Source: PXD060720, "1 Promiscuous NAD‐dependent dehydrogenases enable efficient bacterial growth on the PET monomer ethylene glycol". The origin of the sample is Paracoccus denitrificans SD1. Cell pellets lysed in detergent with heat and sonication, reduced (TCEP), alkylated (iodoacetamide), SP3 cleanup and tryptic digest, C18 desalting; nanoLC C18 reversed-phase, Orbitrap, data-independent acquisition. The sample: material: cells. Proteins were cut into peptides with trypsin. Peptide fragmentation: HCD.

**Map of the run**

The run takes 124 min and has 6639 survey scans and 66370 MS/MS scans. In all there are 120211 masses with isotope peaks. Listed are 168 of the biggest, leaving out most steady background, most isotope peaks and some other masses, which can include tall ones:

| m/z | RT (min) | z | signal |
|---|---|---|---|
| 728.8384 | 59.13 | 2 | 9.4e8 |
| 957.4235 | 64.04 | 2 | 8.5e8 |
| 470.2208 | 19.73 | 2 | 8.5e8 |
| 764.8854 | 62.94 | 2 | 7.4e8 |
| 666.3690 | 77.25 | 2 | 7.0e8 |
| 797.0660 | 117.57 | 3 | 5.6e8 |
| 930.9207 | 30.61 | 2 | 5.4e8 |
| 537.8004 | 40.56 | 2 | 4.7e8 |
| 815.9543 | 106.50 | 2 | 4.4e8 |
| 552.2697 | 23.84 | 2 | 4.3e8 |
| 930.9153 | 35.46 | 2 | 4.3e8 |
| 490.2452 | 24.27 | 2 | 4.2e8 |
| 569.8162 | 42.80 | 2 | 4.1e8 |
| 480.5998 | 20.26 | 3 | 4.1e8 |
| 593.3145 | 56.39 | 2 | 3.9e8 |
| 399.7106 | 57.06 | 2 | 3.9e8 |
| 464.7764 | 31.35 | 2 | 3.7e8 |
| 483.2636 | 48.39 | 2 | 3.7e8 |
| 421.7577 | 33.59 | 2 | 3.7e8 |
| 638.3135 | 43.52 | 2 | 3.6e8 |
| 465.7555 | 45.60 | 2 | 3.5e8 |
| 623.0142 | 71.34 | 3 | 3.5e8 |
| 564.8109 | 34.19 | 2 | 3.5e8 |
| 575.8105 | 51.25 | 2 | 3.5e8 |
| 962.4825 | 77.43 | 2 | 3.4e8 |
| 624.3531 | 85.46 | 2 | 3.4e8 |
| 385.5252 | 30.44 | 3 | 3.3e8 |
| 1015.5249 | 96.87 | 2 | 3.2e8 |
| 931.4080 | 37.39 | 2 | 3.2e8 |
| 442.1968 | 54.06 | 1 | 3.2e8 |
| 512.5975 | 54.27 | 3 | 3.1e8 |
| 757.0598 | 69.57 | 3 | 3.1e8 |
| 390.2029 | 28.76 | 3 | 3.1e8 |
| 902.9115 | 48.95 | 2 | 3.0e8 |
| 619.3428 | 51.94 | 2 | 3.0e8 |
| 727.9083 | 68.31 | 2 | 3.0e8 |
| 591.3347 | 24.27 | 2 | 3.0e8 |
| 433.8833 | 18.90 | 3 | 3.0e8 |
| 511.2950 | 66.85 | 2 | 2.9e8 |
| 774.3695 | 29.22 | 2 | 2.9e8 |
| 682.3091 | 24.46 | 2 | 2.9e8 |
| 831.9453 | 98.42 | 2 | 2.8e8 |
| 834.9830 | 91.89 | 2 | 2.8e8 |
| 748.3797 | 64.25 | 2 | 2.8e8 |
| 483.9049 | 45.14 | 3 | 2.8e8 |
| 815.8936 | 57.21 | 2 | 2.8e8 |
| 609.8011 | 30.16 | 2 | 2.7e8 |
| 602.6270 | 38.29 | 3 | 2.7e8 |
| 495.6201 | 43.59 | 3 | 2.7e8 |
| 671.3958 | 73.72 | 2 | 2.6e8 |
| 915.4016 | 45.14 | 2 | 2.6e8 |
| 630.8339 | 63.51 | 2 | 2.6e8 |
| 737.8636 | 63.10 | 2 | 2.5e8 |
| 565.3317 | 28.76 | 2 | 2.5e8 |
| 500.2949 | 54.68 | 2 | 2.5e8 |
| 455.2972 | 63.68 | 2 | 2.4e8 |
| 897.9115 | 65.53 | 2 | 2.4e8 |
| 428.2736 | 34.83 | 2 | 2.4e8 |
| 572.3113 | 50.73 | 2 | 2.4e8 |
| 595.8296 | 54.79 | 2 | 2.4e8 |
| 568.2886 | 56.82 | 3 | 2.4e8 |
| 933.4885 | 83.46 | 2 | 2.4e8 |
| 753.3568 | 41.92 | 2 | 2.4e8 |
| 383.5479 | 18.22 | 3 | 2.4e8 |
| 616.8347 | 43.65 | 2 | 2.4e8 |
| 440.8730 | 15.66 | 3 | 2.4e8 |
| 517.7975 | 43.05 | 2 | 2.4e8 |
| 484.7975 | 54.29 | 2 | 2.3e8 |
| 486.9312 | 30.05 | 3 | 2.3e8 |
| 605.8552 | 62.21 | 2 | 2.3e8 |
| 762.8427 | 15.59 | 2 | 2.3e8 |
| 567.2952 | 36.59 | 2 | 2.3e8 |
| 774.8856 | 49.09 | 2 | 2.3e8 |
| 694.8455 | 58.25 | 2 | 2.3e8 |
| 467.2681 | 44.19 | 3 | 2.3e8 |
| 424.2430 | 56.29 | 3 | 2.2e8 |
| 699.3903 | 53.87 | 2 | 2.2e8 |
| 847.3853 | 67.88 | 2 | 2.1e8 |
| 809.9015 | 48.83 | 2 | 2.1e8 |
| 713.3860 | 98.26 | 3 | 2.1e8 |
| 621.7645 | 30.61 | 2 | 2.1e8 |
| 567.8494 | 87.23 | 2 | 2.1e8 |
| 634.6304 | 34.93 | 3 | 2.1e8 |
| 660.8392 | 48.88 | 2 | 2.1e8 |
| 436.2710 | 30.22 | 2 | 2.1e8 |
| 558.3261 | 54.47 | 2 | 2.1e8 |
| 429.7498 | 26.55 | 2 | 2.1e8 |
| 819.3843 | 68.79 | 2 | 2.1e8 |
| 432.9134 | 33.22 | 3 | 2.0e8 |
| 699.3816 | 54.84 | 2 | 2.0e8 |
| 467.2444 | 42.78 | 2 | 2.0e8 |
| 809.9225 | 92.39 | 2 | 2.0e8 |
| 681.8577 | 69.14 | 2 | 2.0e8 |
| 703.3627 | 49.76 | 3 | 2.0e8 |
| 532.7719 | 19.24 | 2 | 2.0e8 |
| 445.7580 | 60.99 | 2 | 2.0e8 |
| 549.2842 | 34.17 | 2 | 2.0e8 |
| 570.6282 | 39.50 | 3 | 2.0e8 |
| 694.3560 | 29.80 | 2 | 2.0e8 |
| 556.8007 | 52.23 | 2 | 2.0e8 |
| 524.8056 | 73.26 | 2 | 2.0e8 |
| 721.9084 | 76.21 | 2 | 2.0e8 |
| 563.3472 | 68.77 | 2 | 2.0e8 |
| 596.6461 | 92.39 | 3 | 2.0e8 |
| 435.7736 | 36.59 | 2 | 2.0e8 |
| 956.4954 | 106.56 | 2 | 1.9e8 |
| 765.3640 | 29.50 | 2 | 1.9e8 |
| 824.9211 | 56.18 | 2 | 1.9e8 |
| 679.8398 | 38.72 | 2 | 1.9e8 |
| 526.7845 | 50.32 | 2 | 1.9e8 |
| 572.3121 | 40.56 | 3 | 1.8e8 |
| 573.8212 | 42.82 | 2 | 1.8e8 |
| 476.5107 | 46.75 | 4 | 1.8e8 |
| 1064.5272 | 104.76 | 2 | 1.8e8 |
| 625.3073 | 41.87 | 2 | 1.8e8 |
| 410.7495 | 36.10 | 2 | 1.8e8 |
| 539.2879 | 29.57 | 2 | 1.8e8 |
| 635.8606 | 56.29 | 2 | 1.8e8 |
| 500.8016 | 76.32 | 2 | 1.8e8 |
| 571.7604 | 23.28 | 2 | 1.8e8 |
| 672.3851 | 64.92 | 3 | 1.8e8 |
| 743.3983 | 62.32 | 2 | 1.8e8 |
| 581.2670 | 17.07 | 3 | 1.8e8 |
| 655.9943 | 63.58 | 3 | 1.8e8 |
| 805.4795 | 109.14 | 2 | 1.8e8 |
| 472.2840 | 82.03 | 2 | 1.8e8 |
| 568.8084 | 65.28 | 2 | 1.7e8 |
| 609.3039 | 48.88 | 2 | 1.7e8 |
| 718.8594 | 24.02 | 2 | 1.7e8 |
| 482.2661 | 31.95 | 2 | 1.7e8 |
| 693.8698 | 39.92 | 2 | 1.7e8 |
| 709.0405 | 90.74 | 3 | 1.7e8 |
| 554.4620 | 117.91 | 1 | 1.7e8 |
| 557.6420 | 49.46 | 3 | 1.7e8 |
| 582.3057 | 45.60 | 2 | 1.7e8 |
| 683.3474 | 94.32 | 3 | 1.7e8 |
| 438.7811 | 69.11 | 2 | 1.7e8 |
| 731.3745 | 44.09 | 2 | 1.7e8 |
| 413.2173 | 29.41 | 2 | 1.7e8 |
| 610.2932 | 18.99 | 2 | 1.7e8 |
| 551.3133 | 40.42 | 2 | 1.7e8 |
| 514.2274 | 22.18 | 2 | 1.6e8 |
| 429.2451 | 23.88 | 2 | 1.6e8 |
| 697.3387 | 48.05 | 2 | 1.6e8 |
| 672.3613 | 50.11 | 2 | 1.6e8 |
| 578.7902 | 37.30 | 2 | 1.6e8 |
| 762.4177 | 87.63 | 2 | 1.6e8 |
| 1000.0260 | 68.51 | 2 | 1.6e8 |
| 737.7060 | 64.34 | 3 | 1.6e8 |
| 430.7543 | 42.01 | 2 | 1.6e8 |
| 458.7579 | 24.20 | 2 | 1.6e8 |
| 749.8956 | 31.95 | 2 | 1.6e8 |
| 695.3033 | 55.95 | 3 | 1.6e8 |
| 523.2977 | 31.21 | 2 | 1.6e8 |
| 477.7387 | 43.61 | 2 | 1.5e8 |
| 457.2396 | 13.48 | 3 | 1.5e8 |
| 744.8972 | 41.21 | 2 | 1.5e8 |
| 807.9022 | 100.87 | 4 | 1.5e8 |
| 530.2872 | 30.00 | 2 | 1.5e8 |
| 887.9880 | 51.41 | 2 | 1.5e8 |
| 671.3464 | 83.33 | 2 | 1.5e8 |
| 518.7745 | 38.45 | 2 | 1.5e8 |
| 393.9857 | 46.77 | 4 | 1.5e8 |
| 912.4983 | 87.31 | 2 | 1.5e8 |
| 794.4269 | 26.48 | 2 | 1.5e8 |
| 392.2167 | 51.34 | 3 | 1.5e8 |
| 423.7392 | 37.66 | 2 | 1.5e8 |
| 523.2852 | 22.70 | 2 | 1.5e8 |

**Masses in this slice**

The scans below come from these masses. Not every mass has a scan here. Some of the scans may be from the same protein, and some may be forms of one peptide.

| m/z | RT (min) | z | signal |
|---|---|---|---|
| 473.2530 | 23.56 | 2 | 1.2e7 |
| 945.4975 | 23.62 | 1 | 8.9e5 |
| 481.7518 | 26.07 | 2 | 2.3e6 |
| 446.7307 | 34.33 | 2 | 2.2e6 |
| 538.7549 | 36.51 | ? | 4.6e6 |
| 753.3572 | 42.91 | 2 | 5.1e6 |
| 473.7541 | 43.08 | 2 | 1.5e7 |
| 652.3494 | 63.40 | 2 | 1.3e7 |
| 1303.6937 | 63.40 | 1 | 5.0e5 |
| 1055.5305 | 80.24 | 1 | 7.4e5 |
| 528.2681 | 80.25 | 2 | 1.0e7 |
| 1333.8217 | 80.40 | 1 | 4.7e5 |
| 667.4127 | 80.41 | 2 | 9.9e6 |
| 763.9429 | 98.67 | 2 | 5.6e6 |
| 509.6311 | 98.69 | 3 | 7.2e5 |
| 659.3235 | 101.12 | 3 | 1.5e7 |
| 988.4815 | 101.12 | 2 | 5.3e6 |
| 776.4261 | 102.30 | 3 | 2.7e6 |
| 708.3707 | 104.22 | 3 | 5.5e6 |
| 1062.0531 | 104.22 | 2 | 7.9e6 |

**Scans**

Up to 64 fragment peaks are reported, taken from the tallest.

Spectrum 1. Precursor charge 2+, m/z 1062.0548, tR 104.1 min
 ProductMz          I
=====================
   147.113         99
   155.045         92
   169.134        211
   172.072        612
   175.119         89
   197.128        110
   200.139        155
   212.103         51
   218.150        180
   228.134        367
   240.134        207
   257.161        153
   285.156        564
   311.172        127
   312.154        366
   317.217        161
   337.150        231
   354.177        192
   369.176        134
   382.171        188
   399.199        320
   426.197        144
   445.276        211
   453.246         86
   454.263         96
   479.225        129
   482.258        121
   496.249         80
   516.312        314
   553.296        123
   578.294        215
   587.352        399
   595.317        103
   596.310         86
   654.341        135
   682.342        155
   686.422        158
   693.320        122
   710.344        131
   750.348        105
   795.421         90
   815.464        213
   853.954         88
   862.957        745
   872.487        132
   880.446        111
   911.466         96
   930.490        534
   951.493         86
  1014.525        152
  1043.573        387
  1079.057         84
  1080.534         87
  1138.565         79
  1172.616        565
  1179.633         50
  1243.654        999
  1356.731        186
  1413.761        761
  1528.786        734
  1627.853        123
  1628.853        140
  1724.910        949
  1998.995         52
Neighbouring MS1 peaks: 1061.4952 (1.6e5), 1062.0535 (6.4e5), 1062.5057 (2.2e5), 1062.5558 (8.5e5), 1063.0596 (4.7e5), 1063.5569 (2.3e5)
Peptide call: GNLNPVDGLAEIDEVAAQVAK - secure, 99%
Fragment ions:
y1: 147.113
b2-NH3: 155.045
PV-CO internal: 169.134
b2: 172.072
PV internal: 197.128
y2-H2O: 200.139
NP internal: 212.103
y2: 218.150
NL internal: 228.134
a3: 257.161
b3: 285.156
NPV internal: 311.172
PVD internal: 312.154
y3: 317.217
PVDG internal: 369.176
b4-NH3: 382.171
b4: 399.199
NPVD internal: 426.197
y4: 445.276
b5-NH3: 479.225
PVDGL internal: 482.258
b5: 496.249
y5: 516.312
PVDGLA internal: 553.296
b6-NH3: 578.294
y6: 587.352
b6: 595.317
y7: 686.422
b7-NH3: 693.320
b7: 710.344
b8-NH3: 750.348
y8: 815.464
y17-H2O++: 853.954
y17++: 862.957
b9: 880.446
y18-NH3++: 911.466
y9: 930.490
b10: 951.493
y10: 1043.573
b11: 1080.534
y11: 1172.616
y12: 1243.654
y13: 1356.731
y14: 1413.761
y15: 1528.786
y16: 1627.853
y16 isotope: 1628.853
y17: 1724.910

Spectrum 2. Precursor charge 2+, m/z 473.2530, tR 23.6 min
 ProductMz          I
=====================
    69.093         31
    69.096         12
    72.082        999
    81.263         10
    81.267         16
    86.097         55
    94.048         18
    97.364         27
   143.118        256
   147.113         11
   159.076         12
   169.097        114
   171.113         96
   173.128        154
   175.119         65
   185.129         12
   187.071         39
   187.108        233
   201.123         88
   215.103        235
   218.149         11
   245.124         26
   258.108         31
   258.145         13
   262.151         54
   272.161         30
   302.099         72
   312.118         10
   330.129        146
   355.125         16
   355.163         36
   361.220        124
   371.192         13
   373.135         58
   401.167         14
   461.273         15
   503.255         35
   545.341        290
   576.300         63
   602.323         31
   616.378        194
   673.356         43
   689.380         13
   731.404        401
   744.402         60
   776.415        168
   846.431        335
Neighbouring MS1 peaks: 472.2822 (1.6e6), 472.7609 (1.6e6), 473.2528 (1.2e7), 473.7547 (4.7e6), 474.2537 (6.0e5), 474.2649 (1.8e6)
Peptide call: VDDAALVSR - secure, 99%
Fragment ions:
immonium V: 72.082
immonium L/I: 86.097
DA-CO internal: 159.076
y1: 175.119
AL internal: 185.129
DA internal: 187.071
a2: 187.108
b2: 215.103
y2-NH3: 245.124
DAA internal: 258.108
y2: 262.151
DDA internal: 302.099
b3-H2O: 312.118
b3: 330.129
y3: 361.220
DAAL internal: 371.192
DDAA internal: 373.135
b4: 401.167
y5: 545.341
y6: 616.378
y7: 731.404
y8: 846.431

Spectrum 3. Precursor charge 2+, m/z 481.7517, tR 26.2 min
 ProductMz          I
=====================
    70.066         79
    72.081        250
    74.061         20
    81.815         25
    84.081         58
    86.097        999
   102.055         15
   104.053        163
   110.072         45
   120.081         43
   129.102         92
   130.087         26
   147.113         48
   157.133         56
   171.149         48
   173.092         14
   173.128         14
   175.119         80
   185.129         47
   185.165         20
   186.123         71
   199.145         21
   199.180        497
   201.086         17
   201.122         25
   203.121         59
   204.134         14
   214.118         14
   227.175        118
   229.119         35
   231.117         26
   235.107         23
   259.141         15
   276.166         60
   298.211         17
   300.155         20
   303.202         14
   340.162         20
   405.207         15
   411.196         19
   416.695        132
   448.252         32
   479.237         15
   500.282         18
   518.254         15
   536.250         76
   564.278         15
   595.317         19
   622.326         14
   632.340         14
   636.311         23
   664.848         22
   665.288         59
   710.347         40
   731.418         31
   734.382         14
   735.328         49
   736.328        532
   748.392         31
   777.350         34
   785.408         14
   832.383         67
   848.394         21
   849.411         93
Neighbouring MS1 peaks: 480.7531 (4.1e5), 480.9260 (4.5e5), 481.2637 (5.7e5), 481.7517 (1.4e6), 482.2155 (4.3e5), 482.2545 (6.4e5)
Peptide call: IDAVIEM[+15.9949]R - secure, 99%
Fragment ions:
immonium V: 72.081
immonium L/I: 86.097
immonium E: 102.055
immonium M: 104.053
y1: 175.119
a2: 201.122
b2: 229.119
b3: 300.155
y7-NH3++: 416.695
y4-CH4SO: 500.282
y4: 564.278
y6: 734.382
y7-NH3: 832.383
y7: 849.411

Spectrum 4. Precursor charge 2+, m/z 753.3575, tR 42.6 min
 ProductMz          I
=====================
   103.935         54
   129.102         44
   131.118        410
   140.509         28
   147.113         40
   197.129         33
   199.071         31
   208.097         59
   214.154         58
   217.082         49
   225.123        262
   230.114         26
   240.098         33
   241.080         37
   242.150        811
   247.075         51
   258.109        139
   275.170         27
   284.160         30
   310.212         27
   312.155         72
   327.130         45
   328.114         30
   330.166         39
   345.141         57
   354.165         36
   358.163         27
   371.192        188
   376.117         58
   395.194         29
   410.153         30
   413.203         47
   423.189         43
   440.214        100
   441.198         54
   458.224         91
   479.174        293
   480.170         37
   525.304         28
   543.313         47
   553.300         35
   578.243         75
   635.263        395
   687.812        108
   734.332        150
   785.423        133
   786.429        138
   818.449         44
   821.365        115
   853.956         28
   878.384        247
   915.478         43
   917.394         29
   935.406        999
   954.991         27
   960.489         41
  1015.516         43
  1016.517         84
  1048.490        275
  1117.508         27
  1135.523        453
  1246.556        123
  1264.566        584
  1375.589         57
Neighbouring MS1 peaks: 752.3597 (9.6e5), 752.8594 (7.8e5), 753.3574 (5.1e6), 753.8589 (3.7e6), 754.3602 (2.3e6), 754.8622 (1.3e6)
Peptide call: no confident match

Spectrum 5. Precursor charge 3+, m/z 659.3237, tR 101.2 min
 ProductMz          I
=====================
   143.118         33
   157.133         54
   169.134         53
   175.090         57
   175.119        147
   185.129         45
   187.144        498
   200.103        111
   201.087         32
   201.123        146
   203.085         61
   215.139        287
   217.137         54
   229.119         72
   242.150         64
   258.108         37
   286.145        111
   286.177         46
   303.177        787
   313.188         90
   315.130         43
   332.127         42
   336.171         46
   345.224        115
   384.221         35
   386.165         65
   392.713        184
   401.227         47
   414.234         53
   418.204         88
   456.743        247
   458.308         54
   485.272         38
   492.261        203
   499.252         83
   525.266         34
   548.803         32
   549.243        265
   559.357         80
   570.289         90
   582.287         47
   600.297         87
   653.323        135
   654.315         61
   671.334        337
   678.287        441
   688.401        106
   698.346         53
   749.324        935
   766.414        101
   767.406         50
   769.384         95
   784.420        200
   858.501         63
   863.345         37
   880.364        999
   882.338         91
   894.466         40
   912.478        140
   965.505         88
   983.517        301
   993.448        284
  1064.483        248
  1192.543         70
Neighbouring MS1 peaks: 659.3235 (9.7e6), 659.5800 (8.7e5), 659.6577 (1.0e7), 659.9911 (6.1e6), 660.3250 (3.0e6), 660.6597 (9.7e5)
Peptide call: TLAQADALQALMAEMDQR - secure, 99%
Fragment ions:
LA-CO internal: 157.133
MA-CO internal: 175.090
y1: 175.119
LA internal: 185.129
a2: 187.144
AQ internal: 200.103
AE internal: 201.087
MA internal: 203.085
b2: 215.139
LQ internal: 242.150
ADA internal: 258.108
b3: 286.177
y2: 303.177
LAQ internal: 313.188
QAD internal: 315.130
MAE internal: 332.127
LAQA internal: 384.221
AQAD internal: 386.165
b4: 414.234
y3: 418.204
b5: 485.272
y4: 549.243
b6-H2O: 582.287
b6: 600.297
y11++: 653.323
b7-NH3: 654.315
b7: 671.334
y5: 678.287
y6: 749.324
b8-H2O: 766.414
b8: 784.420
y7-NH3: 863.345
y7: 880.364
b9-H2O: 894.466
b9: 912.478
b10-H2O: 965.505
b10: 983.517
y8: 993.448
y9: 1064.483
y10: 1192.543

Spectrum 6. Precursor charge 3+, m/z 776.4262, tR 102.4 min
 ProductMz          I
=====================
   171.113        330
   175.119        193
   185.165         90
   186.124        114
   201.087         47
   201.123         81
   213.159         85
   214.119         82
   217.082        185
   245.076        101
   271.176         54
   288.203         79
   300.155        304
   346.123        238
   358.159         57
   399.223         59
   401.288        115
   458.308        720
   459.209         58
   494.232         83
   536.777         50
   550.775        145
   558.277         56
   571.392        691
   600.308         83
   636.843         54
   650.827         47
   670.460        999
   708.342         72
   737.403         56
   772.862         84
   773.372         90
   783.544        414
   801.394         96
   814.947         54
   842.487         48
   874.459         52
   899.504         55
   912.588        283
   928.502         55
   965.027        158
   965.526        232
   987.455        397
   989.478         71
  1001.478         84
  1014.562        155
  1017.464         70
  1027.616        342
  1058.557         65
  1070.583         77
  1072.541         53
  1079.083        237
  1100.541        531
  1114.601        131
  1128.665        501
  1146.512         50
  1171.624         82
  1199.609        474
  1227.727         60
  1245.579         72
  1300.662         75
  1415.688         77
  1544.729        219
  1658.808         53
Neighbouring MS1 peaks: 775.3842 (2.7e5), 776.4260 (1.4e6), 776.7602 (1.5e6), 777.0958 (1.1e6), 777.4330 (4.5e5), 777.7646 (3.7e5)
Peptide call: VAEVMDRGELVTDEIVIGLIR - secure, 99%
Fragment ions:
b2: 171.113
y1: 175.119
LV-CO internal: 185.165
AE internal: 201.087
VT internal: 201.123
LV internal: 213.159
TD internal: 217.082
DE internal: 245.076
y2-NH3: 271.176
y2: 288.203
b3: 300.155
TDE internal: 346.123
DEI internal: 358.159
b4: 399.223
y3: 401.288
y4: 458.308
TDEI internal: 459.209
b9++: 494.232
b10++: 550.775
y5: 571.392
b11++: 600.308
b12++: 650.827
y6: 670.460
b13++: 708.342
b14++: 772.862
y7: 783.544
b7: 801.394
y16++: 899.504
y8: 912.588
y17++: 965.027
y17++ isotope: 965.526
b9: 987.455
y18++: 1014.562
y9: 1027.616
a10: 1072.541
y19++: 1079.083
b10: 1100.541
y20++: 1114.601
y10: 1128.665
b11: 1199.609
y11: 1227.727
b12: 1300.662
b13: 1415.688
b14: 1544.729

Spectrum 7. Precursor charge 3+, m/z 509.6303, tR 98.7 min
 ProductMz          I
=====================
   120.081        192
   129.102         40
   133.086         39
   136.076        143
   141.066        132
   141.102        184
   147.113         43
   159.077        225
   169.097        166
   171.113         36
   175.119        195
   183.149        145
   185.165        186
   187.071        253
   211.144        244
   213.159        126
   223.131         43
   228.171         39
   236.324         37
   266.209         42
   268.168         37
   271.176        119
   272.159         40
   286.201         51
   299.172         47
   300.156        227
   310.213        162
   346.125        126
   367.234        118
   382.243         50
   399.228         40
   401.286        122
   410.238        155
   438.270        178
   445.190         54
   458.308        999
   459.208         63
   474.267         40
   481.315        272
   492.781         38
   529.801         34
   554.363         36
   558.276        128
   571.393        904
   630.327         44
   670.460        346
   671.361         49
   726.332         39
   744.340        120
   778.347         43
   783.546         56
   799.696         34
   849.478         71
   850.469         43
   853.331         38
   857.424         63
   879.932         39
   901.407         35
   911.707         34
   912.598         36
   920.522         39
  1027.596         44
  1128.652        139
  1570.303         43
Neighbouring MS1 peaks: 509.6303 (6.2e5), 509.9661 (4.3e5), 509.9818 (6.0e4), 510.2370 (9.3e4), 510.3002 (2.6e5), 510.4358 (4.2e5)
Relative to scan 6, this peptide measures about 800.39 Da lighter. Shared peaks include that scan's y1, y3, y4, y5, y6, y7 and y10. Shifted by that mass: that scan's b9 to 187.071 (b2 here), b10 to 300.156 (b3 here), b11 to 399.228 (b4 here), b14 to 744.340 (b7 here).
Peptide call: GELVTDEIVIGLIR - secure, 99%
Fragment ions:
a2: 159.077
IG internal: 171.113
y1: 175.119
LV-CO internal: 185.165
b2: 187.071
LV internal: 213.159
y2-NH3: 271.176
a3: 272.159
y5++: 286.201
b3: 300.156
TDE internal: 346.125
b4: 399.228
y3: 401.286
VTDE internal: 445.190
y4: 458.308
TDEI internal: 459.208
y5-NH3: 554.363
y5: 571.393
y6: 670.460
b7-H2O: 726.332
b7: 744.340
y7: 783.546
b8: 857.424
y10: 1128.652

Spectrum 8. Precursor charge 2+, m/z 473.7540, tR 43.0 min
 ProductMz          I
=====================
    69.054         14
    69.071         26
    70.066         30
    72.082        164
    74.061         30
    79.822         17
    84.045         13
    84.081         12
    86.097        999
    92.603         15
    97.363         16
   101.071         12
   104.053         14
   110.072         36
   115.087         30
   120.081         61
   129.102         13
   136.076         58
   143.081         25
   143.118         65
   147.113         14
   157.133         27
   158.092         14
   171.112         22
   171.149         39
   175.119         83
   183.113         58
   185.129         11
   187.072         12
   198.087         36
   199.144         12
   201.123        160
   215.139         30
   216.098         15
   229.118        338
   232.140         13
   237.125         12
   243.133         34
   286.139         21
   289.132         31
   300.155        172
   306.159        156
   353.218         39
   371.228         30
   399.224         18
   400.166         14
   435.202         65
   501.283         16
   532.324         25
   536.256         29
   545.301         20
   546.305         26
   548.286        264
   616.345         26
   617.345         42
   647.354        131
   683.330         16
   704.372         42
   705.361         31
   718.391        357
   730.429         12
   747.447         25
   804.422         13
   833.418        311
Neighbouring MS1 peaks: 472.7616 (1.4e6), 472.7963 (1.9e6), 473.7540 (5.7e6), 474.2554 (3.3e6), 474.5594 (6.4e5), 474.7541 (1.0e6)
Against scan 3, this peptide measures about 16.00 Da lighter. Recurring here: that scan's b2, b3 and y1. Shifted by that mass: scan 3's y4 to 548.286, y6 to 718.391, y7 to 833.418.
Peptide call: IDAVIEMR - secure, 99%
Fragment ions:
immonium V: 72.082
immonium E-H2O: 84.045
immonium L/I: 86.097
immonium M: 104.053
AV-CO internal: 143.118
y1-NH3: 158.092
AV internal: 171.112
y1: 175.119
DA internal: 187.072
a2: 201.123
IE-CO internal: 215.139
b2: 229.118
IE internal: 243.133
DAV internal: 286.139
y2-NH3: 289.132
b3: 300.155
y2: 306.159
a4: 371.228
b4: 399.224
y3: 435.202
y4: 548.286
y5: 647.354
y6: 718.391
y7: 833.418

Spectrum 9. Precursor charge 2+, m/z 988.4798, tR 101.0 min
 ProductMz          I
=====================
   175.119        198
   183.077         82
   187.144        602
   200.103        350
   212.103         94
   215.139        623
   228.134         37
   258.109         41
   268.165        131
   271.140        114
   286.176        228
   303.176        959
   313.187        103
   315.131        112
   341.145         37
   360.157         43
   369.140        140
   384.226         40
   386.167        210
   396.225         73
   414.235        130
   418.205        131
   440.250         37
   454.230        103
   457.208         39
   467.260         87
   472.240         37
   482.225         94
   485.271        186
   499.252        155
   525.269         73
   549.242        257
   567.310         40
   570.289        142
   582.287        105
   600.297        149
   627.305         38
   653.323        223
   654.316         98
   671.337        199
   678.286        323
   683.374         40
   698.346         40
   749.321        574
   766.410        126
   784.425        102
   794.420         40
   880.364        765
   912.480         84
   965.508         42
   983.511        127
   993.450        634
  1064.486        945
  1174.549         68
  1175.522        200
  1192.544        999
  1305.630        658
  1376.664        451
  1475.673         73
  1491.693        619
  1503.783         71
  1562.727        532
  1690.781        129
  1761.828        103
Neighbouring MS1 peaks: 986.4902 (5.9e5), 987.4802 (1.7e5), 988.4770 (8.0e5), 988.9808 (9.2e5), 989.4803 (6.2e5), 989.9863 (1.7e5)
The same neutral mass as scan 5, in a different charge state and at about the same time. Recurring here: scan 5's y4, y5, y6, y7, y8, y9, y10 and y11++.
Peptide call: TLAQADALQALMAEMDQR - secure, 99%
Fragment ions:
y1: 175.119
a2: 187.144
AQ internal: 200.103
b2: 215.139
ADA internal: 258.109
b3-H2O: 268.165
AQA internal: 271.140
b3: 286.176
y2: 303.176
LAQ internal: 313.187
QAD internal: 315.131
LAQA internal: 384.226
AQAD internal: 386.167
b4-H2O: 396.225
b4: 414.235
y3: 418.205
b5-H2O: 467.260
b5: 485.271
y4: 549.242
b6-H2O: 582.287
b6: 600.297
y11++: 653.323
b7-NH3: 654.316
b7: 671.337
y5: 678.286
y6: 749.321
b8-H2O: 766.410
b8: 784.425
y7: 880.364
b9: 912.480
b10-H2O: 965.508
b10: 983.511
y8: 993.450
y9: 1064.486
y10-NH3: 1175.522
y10: 1192.544
y11: 1305.630
y12: 1376.664
y13: 1491.693
y14: 1562.727
y15: 1690.781
y16: 1761.828

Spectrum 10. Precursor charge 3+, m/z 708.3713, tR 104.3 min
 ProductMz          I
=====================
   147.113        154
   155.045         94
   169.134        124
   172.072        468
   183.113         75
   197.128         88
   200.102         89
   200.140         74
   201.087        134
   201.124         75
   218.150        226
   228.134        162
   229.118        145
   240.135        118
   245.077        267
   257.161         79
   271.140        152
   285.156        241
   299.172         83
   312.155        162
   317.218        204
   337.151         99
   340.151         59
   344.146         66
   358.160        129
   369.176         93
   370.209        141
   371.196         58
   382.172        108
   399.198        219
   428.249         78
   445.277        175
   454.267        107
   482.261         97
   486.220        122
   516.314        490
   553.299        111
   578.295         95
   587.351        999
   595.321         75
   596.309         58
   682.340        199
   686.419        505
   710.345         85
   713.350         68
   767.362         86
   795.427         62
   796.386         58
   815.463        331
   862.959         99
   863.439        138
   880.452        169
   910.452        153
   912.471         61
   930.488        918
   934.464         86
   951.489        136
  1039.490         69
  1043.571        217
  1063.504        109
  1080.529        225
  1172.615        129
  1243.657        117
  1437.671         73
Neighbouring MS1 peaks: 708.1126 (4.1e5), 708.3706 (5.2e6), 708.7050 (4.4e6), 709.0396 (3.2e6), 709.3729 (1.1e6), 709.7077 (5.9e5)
The same neutral mass as scan 1, at another charge and at about the same time. Shared peaks include scan 1's y6, y7, y8, y9, y10, y11, y12 and y17++.
Peptide call: GNLNPVDGLAEIDEVAAQVAK - secure, 99%
Fragment ions:
y1: 147.113
b2-NH3: 155.045
PV-CO internal: 169.134
b2: 172.072
PV internal: 197.128
AQ internal: 200.102
y2-H2O: 200.140
AE internal: 201.087
y2-NH3: 201.124
y2: 218.150
NL internal: 228.134
ID internal: 229.118
DE internal: 245.077
a3: 257.161
AAQ internal: 271.140
b3: 285.156
AQV internal: 299.172
PVD internal: 312.155
y3: 317.218
EID-H2O internal: 340.151
DEV internal: 344.146
EID internal: 358.160
PVDG internal: 369.176
VAAQ internal: 370.209
b4-NH3: 382.172
b4: 399.198
y4-NH3: 428.249
y4: 445.277
PVDGL internal: 482.261
y5: 516.314
PVDGLA internal: 553.299
b6-NH3: 578.295
y6: 587.351
b6: 595.321
y7: 686.419
b7: 710.345
b8: 767.362
y8: 815.463
y17++: 862.959
b9: 880.452
y9-H2O: 912.471
y9: 930.488
b10-NH3: 934.464
b10: 951.489
y10: 1043.571
b11-NH3: 1063.504
b11: 1080.529
y11: 1172.615
y12: 1243.657

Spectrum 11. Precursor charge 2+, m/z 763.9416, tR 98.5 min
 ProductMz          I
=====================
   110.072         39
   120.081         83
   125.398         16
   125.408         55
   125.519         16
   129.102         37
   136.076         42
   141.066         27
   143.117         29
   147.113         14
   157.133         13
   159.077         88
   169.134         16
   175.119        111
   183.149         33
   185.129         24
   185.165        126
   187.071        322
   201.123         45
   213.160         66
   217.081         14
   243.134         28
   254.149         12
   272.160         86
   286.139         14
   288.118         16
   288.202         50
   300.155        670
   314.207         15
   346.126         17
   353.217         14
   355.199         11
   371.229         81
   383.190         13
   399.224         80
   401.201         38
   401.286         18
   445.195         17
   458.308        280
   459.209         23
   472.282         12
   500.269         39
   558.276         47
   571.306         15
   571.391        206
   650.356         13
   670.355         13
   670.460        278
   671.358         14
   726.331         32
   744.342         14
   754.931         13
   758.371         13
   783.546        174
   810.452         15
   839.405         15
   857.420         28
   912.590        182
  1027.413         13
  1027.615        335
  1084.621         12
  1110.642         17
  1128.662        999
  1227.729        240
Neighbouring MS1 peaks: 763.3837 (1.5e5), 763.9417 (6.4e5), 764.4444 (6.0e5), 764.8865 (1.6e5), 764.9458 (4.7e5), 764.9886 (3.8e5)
Same neutral mass as scan 7, in a different charge state and at about the same time. The peaks in common include that scan's b8, y1, y3, y4, y5, y6, y7 and y10.
Peptide call: GELVTDEIVIGLIR - secure, 99%
Fragment ions:
a2: 159.077
y1: 175.119
LV-CO internal: 185.165
b2: 187.071
VT internal: 201.123
LV internal: 213.160
TD internal: 217.081
EL internal: 243.134
a3: 272.160
y2: 288.202
b3: 300.155
LVT internal: 314.207
TDE internal: 346.126
a4: 371.229
b4: 399.224
y3: 401.286
VTDE internal: 445.195
y4: 458.308
TDEI internal: 459.209
b5: 500.269
y5: 571.391
y6: 670.460
b7-H2O: 726.331
b7: 744.342
precursor-H2O++: 754.931
y7: 783.546
b8: 857.420
y8: 912.590
y9: 1027.615
y10-H2O: 1110.642
y10: 1128.662
y11: 1227.729

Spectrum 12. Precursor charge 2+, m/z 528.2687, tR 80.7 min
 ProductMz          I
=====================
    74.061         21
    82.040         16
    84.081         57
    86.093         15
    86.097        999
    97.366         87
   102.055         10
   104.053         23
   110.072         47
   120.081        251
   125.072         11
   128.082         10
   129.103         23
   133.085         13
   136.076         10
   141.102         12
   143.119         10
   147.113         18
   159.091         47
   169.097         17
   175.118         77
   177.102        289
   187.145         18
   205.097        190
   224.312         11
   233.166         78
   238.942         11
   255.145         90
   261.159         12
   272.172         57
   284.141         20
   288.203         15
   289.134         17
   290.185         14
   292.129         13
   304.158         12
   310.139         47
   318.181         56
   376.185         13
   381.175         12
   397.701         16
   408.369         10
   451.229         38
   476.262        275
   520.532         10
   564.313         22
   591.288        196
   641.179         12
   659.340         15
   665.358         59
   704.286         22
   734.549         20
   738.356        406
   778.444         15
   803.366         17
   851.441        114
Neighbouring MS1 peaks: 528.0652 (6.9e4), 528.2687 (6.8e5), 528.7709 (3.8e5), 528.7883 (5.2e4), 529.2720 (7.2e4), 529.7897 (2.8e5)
Peptide call: GFIFDGFPR - secure, 99%
Fragment ions:
immonium L/I: 86.097
immonium F: 120.081
y1: 175.118
a2: 177.102
b2: 205.097
FI-CO internal: 233.166
y2-NH3: 255.145
FI internal: 261.159
y2: 272.172
a3: 290.185
b3: 318.181
IFD internal: 376.185
y4: 476.262
y5: 591.288
y6: 738.356
y7: 851.441

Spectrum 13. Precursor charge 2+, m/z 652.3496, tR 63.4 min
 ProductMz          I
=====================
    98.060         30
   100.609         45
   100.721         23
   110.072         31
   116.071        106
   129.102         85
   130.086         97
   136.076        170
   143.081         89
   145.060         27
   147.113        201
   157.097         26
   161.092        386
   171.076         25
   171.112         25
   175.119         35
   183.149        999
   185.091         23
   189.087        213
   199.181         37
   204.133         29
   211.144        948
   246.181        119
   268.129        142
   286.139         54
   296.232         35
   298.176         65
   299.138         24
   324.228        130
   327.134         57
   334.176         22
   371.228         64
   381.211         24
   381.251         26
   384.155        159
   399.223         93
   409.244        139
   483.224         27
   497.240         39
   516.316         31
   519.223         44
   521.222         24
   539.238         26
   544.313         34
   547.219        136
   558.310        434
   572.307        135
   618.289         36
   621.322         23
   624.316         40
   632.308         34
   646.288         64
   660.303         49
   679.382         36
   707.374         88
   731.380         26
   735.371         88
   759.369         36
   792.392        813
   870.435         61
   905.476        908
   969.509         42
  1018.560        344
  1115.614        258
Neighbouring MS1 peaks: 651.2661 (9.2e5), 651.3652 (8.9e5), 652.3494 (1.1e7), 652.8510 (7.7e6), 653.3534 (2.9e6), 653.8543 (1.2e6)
Peptide call: TSPLIGYYYVK - secure, 99%
Fragment ions:
y1-H2O: 129.102
y1-NH3: 130.086
immonium Y: 136.076
y1: 147.113
SP-CO internal: 157.097
a2: 161.092
b2-H2O: 171.076
IG internal: 171.112
PL-CO internal: 183.149
SP internal: 185.091
b2: 189.087
PL internal: 211.144
y2: 246.181
b3-H2O: 268.129
b3: 286.139
SPL internal: 298.176
YY-CO internal: 299.138
PLI internal: 324.228
YY internal: 327.134
IGY internal: 334.176
a4: 371.228
b4-H2O: 381.211
PLIG internal: 381.251
GYY internal: 384.155
b4: 399.223
y3: 409.244
IGYY internal: 497.240
PLIGY internal: 544.313
GYYY internal: 547.219
y9++: 558.310
y4: 572.307
PLIGYY internal: 707.374
y5: 735.371
y6: 792.392
y7: 905.476
y8: 1018.560
y9: 1115.614

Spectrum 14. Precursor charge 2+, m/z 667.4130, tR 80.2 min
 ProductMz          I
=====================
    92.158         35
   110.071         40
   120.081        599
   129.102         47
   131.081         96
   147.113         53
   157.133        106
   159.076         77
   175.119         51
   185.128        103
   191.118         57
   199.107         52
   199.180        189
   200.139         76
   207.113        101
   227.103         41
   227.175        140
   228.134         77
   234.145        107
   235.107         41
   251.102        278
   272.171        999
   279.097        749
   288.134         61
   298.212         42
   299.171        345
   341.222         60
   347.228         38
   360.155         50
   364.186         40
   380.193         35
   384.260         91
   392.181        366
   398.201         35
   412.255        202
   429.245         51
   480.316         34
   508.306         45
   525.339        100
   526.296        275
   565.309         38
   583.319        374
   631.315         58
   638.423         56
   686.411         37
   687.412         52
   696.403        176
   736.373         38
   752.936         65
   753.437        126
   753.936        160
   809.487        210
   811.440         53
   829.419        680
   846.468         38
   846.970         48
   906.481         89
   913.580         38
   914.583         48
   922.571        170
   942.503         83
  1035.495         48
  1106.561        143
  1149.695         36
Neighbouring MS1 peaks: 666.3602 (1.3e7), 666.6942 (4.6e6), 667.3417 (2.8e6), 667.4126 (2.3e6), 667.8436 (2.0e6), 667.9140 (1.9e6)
Peptide call: AINIILLGPPGAGK - secure, 99%
Fragment ions:
y1-H2O: 129.102
y1: 147.113
a2: 157.133
b2: 185.128
b3: 299.171
PPGAG internal: 380.193
a4: 384.260
b4: 412.255
y5: 429.245
b5: 525.339
y6: 526.296
y7: 583.319
b6: 638.423
y8: 696.403
y9: 809.487
y10: 922.571
y12: 1149.695
Looks chimeric with: DYIIPTPFDPR, 2+, precursor 667.34. Ions: y1 175.119, y2 272.171, b2 279.097, b3 392.181, y5 631.315, y7 829.419, y8 942.503

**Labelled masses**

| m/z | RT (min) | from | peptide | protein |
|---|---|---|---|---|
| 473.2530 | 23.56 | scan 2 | VDDAALVSR | adk |
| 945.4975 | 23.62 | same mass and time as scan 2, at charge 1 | VDDAALVSR | adk |
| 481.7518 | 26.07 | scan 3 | IDAVIEM[+15.9949]R | adk |
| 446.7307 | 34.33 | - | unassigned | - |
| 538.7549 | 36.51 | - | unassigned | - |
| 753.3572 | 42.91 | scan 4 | unassigned | - |
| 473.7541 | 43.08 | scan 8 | IDAVIEMR | adk |
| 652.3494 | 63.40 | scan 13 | TSPLIGYYYVK | adk |
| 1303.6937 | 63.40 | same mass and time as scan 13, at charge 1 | TSPLIGYYYVK | adk |
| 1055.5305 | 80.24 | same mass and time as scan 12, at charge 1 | GFIFDGFPR | adk |
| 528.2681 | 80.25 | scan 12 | GFIFDGFPR | adk |
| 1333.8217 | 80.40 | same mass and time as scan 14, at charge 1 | AINIILLGPPGAGK | adk |
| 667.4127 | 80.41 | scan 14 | AINIILLGPPGAGK | adk |
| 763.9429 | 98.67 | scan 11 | GELVTDEIVIGLIR | adk |
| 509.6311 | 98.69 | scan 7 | GELVTDEIVIGLIR | adk |
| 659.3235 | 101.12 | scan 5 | TLAQADALQALMAEMDQR | adk |
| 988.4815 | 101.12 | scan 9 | TLAQADALQALMAEMDQR | adk |
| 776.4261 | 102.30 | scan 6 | VAEVMDRGELVTDEIVIGLIR | adk |
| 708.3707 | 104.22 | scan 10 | GNLNPVDGLAEIDEVAAQVAK | adk |
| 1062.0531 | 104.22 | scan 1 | GNLNPVDGLAEIDEVAAQVAK | adk |

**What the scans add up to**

- Scans 1, 2, 3, 5, 6, 7, 8, 9, 10, 11, 12, 13 and 14: 9 peptides of Adenylate kinase (adk, A1B049). These scans cover residues 2-15, 51-71, 80-123 and 180-211 of its 218 residues.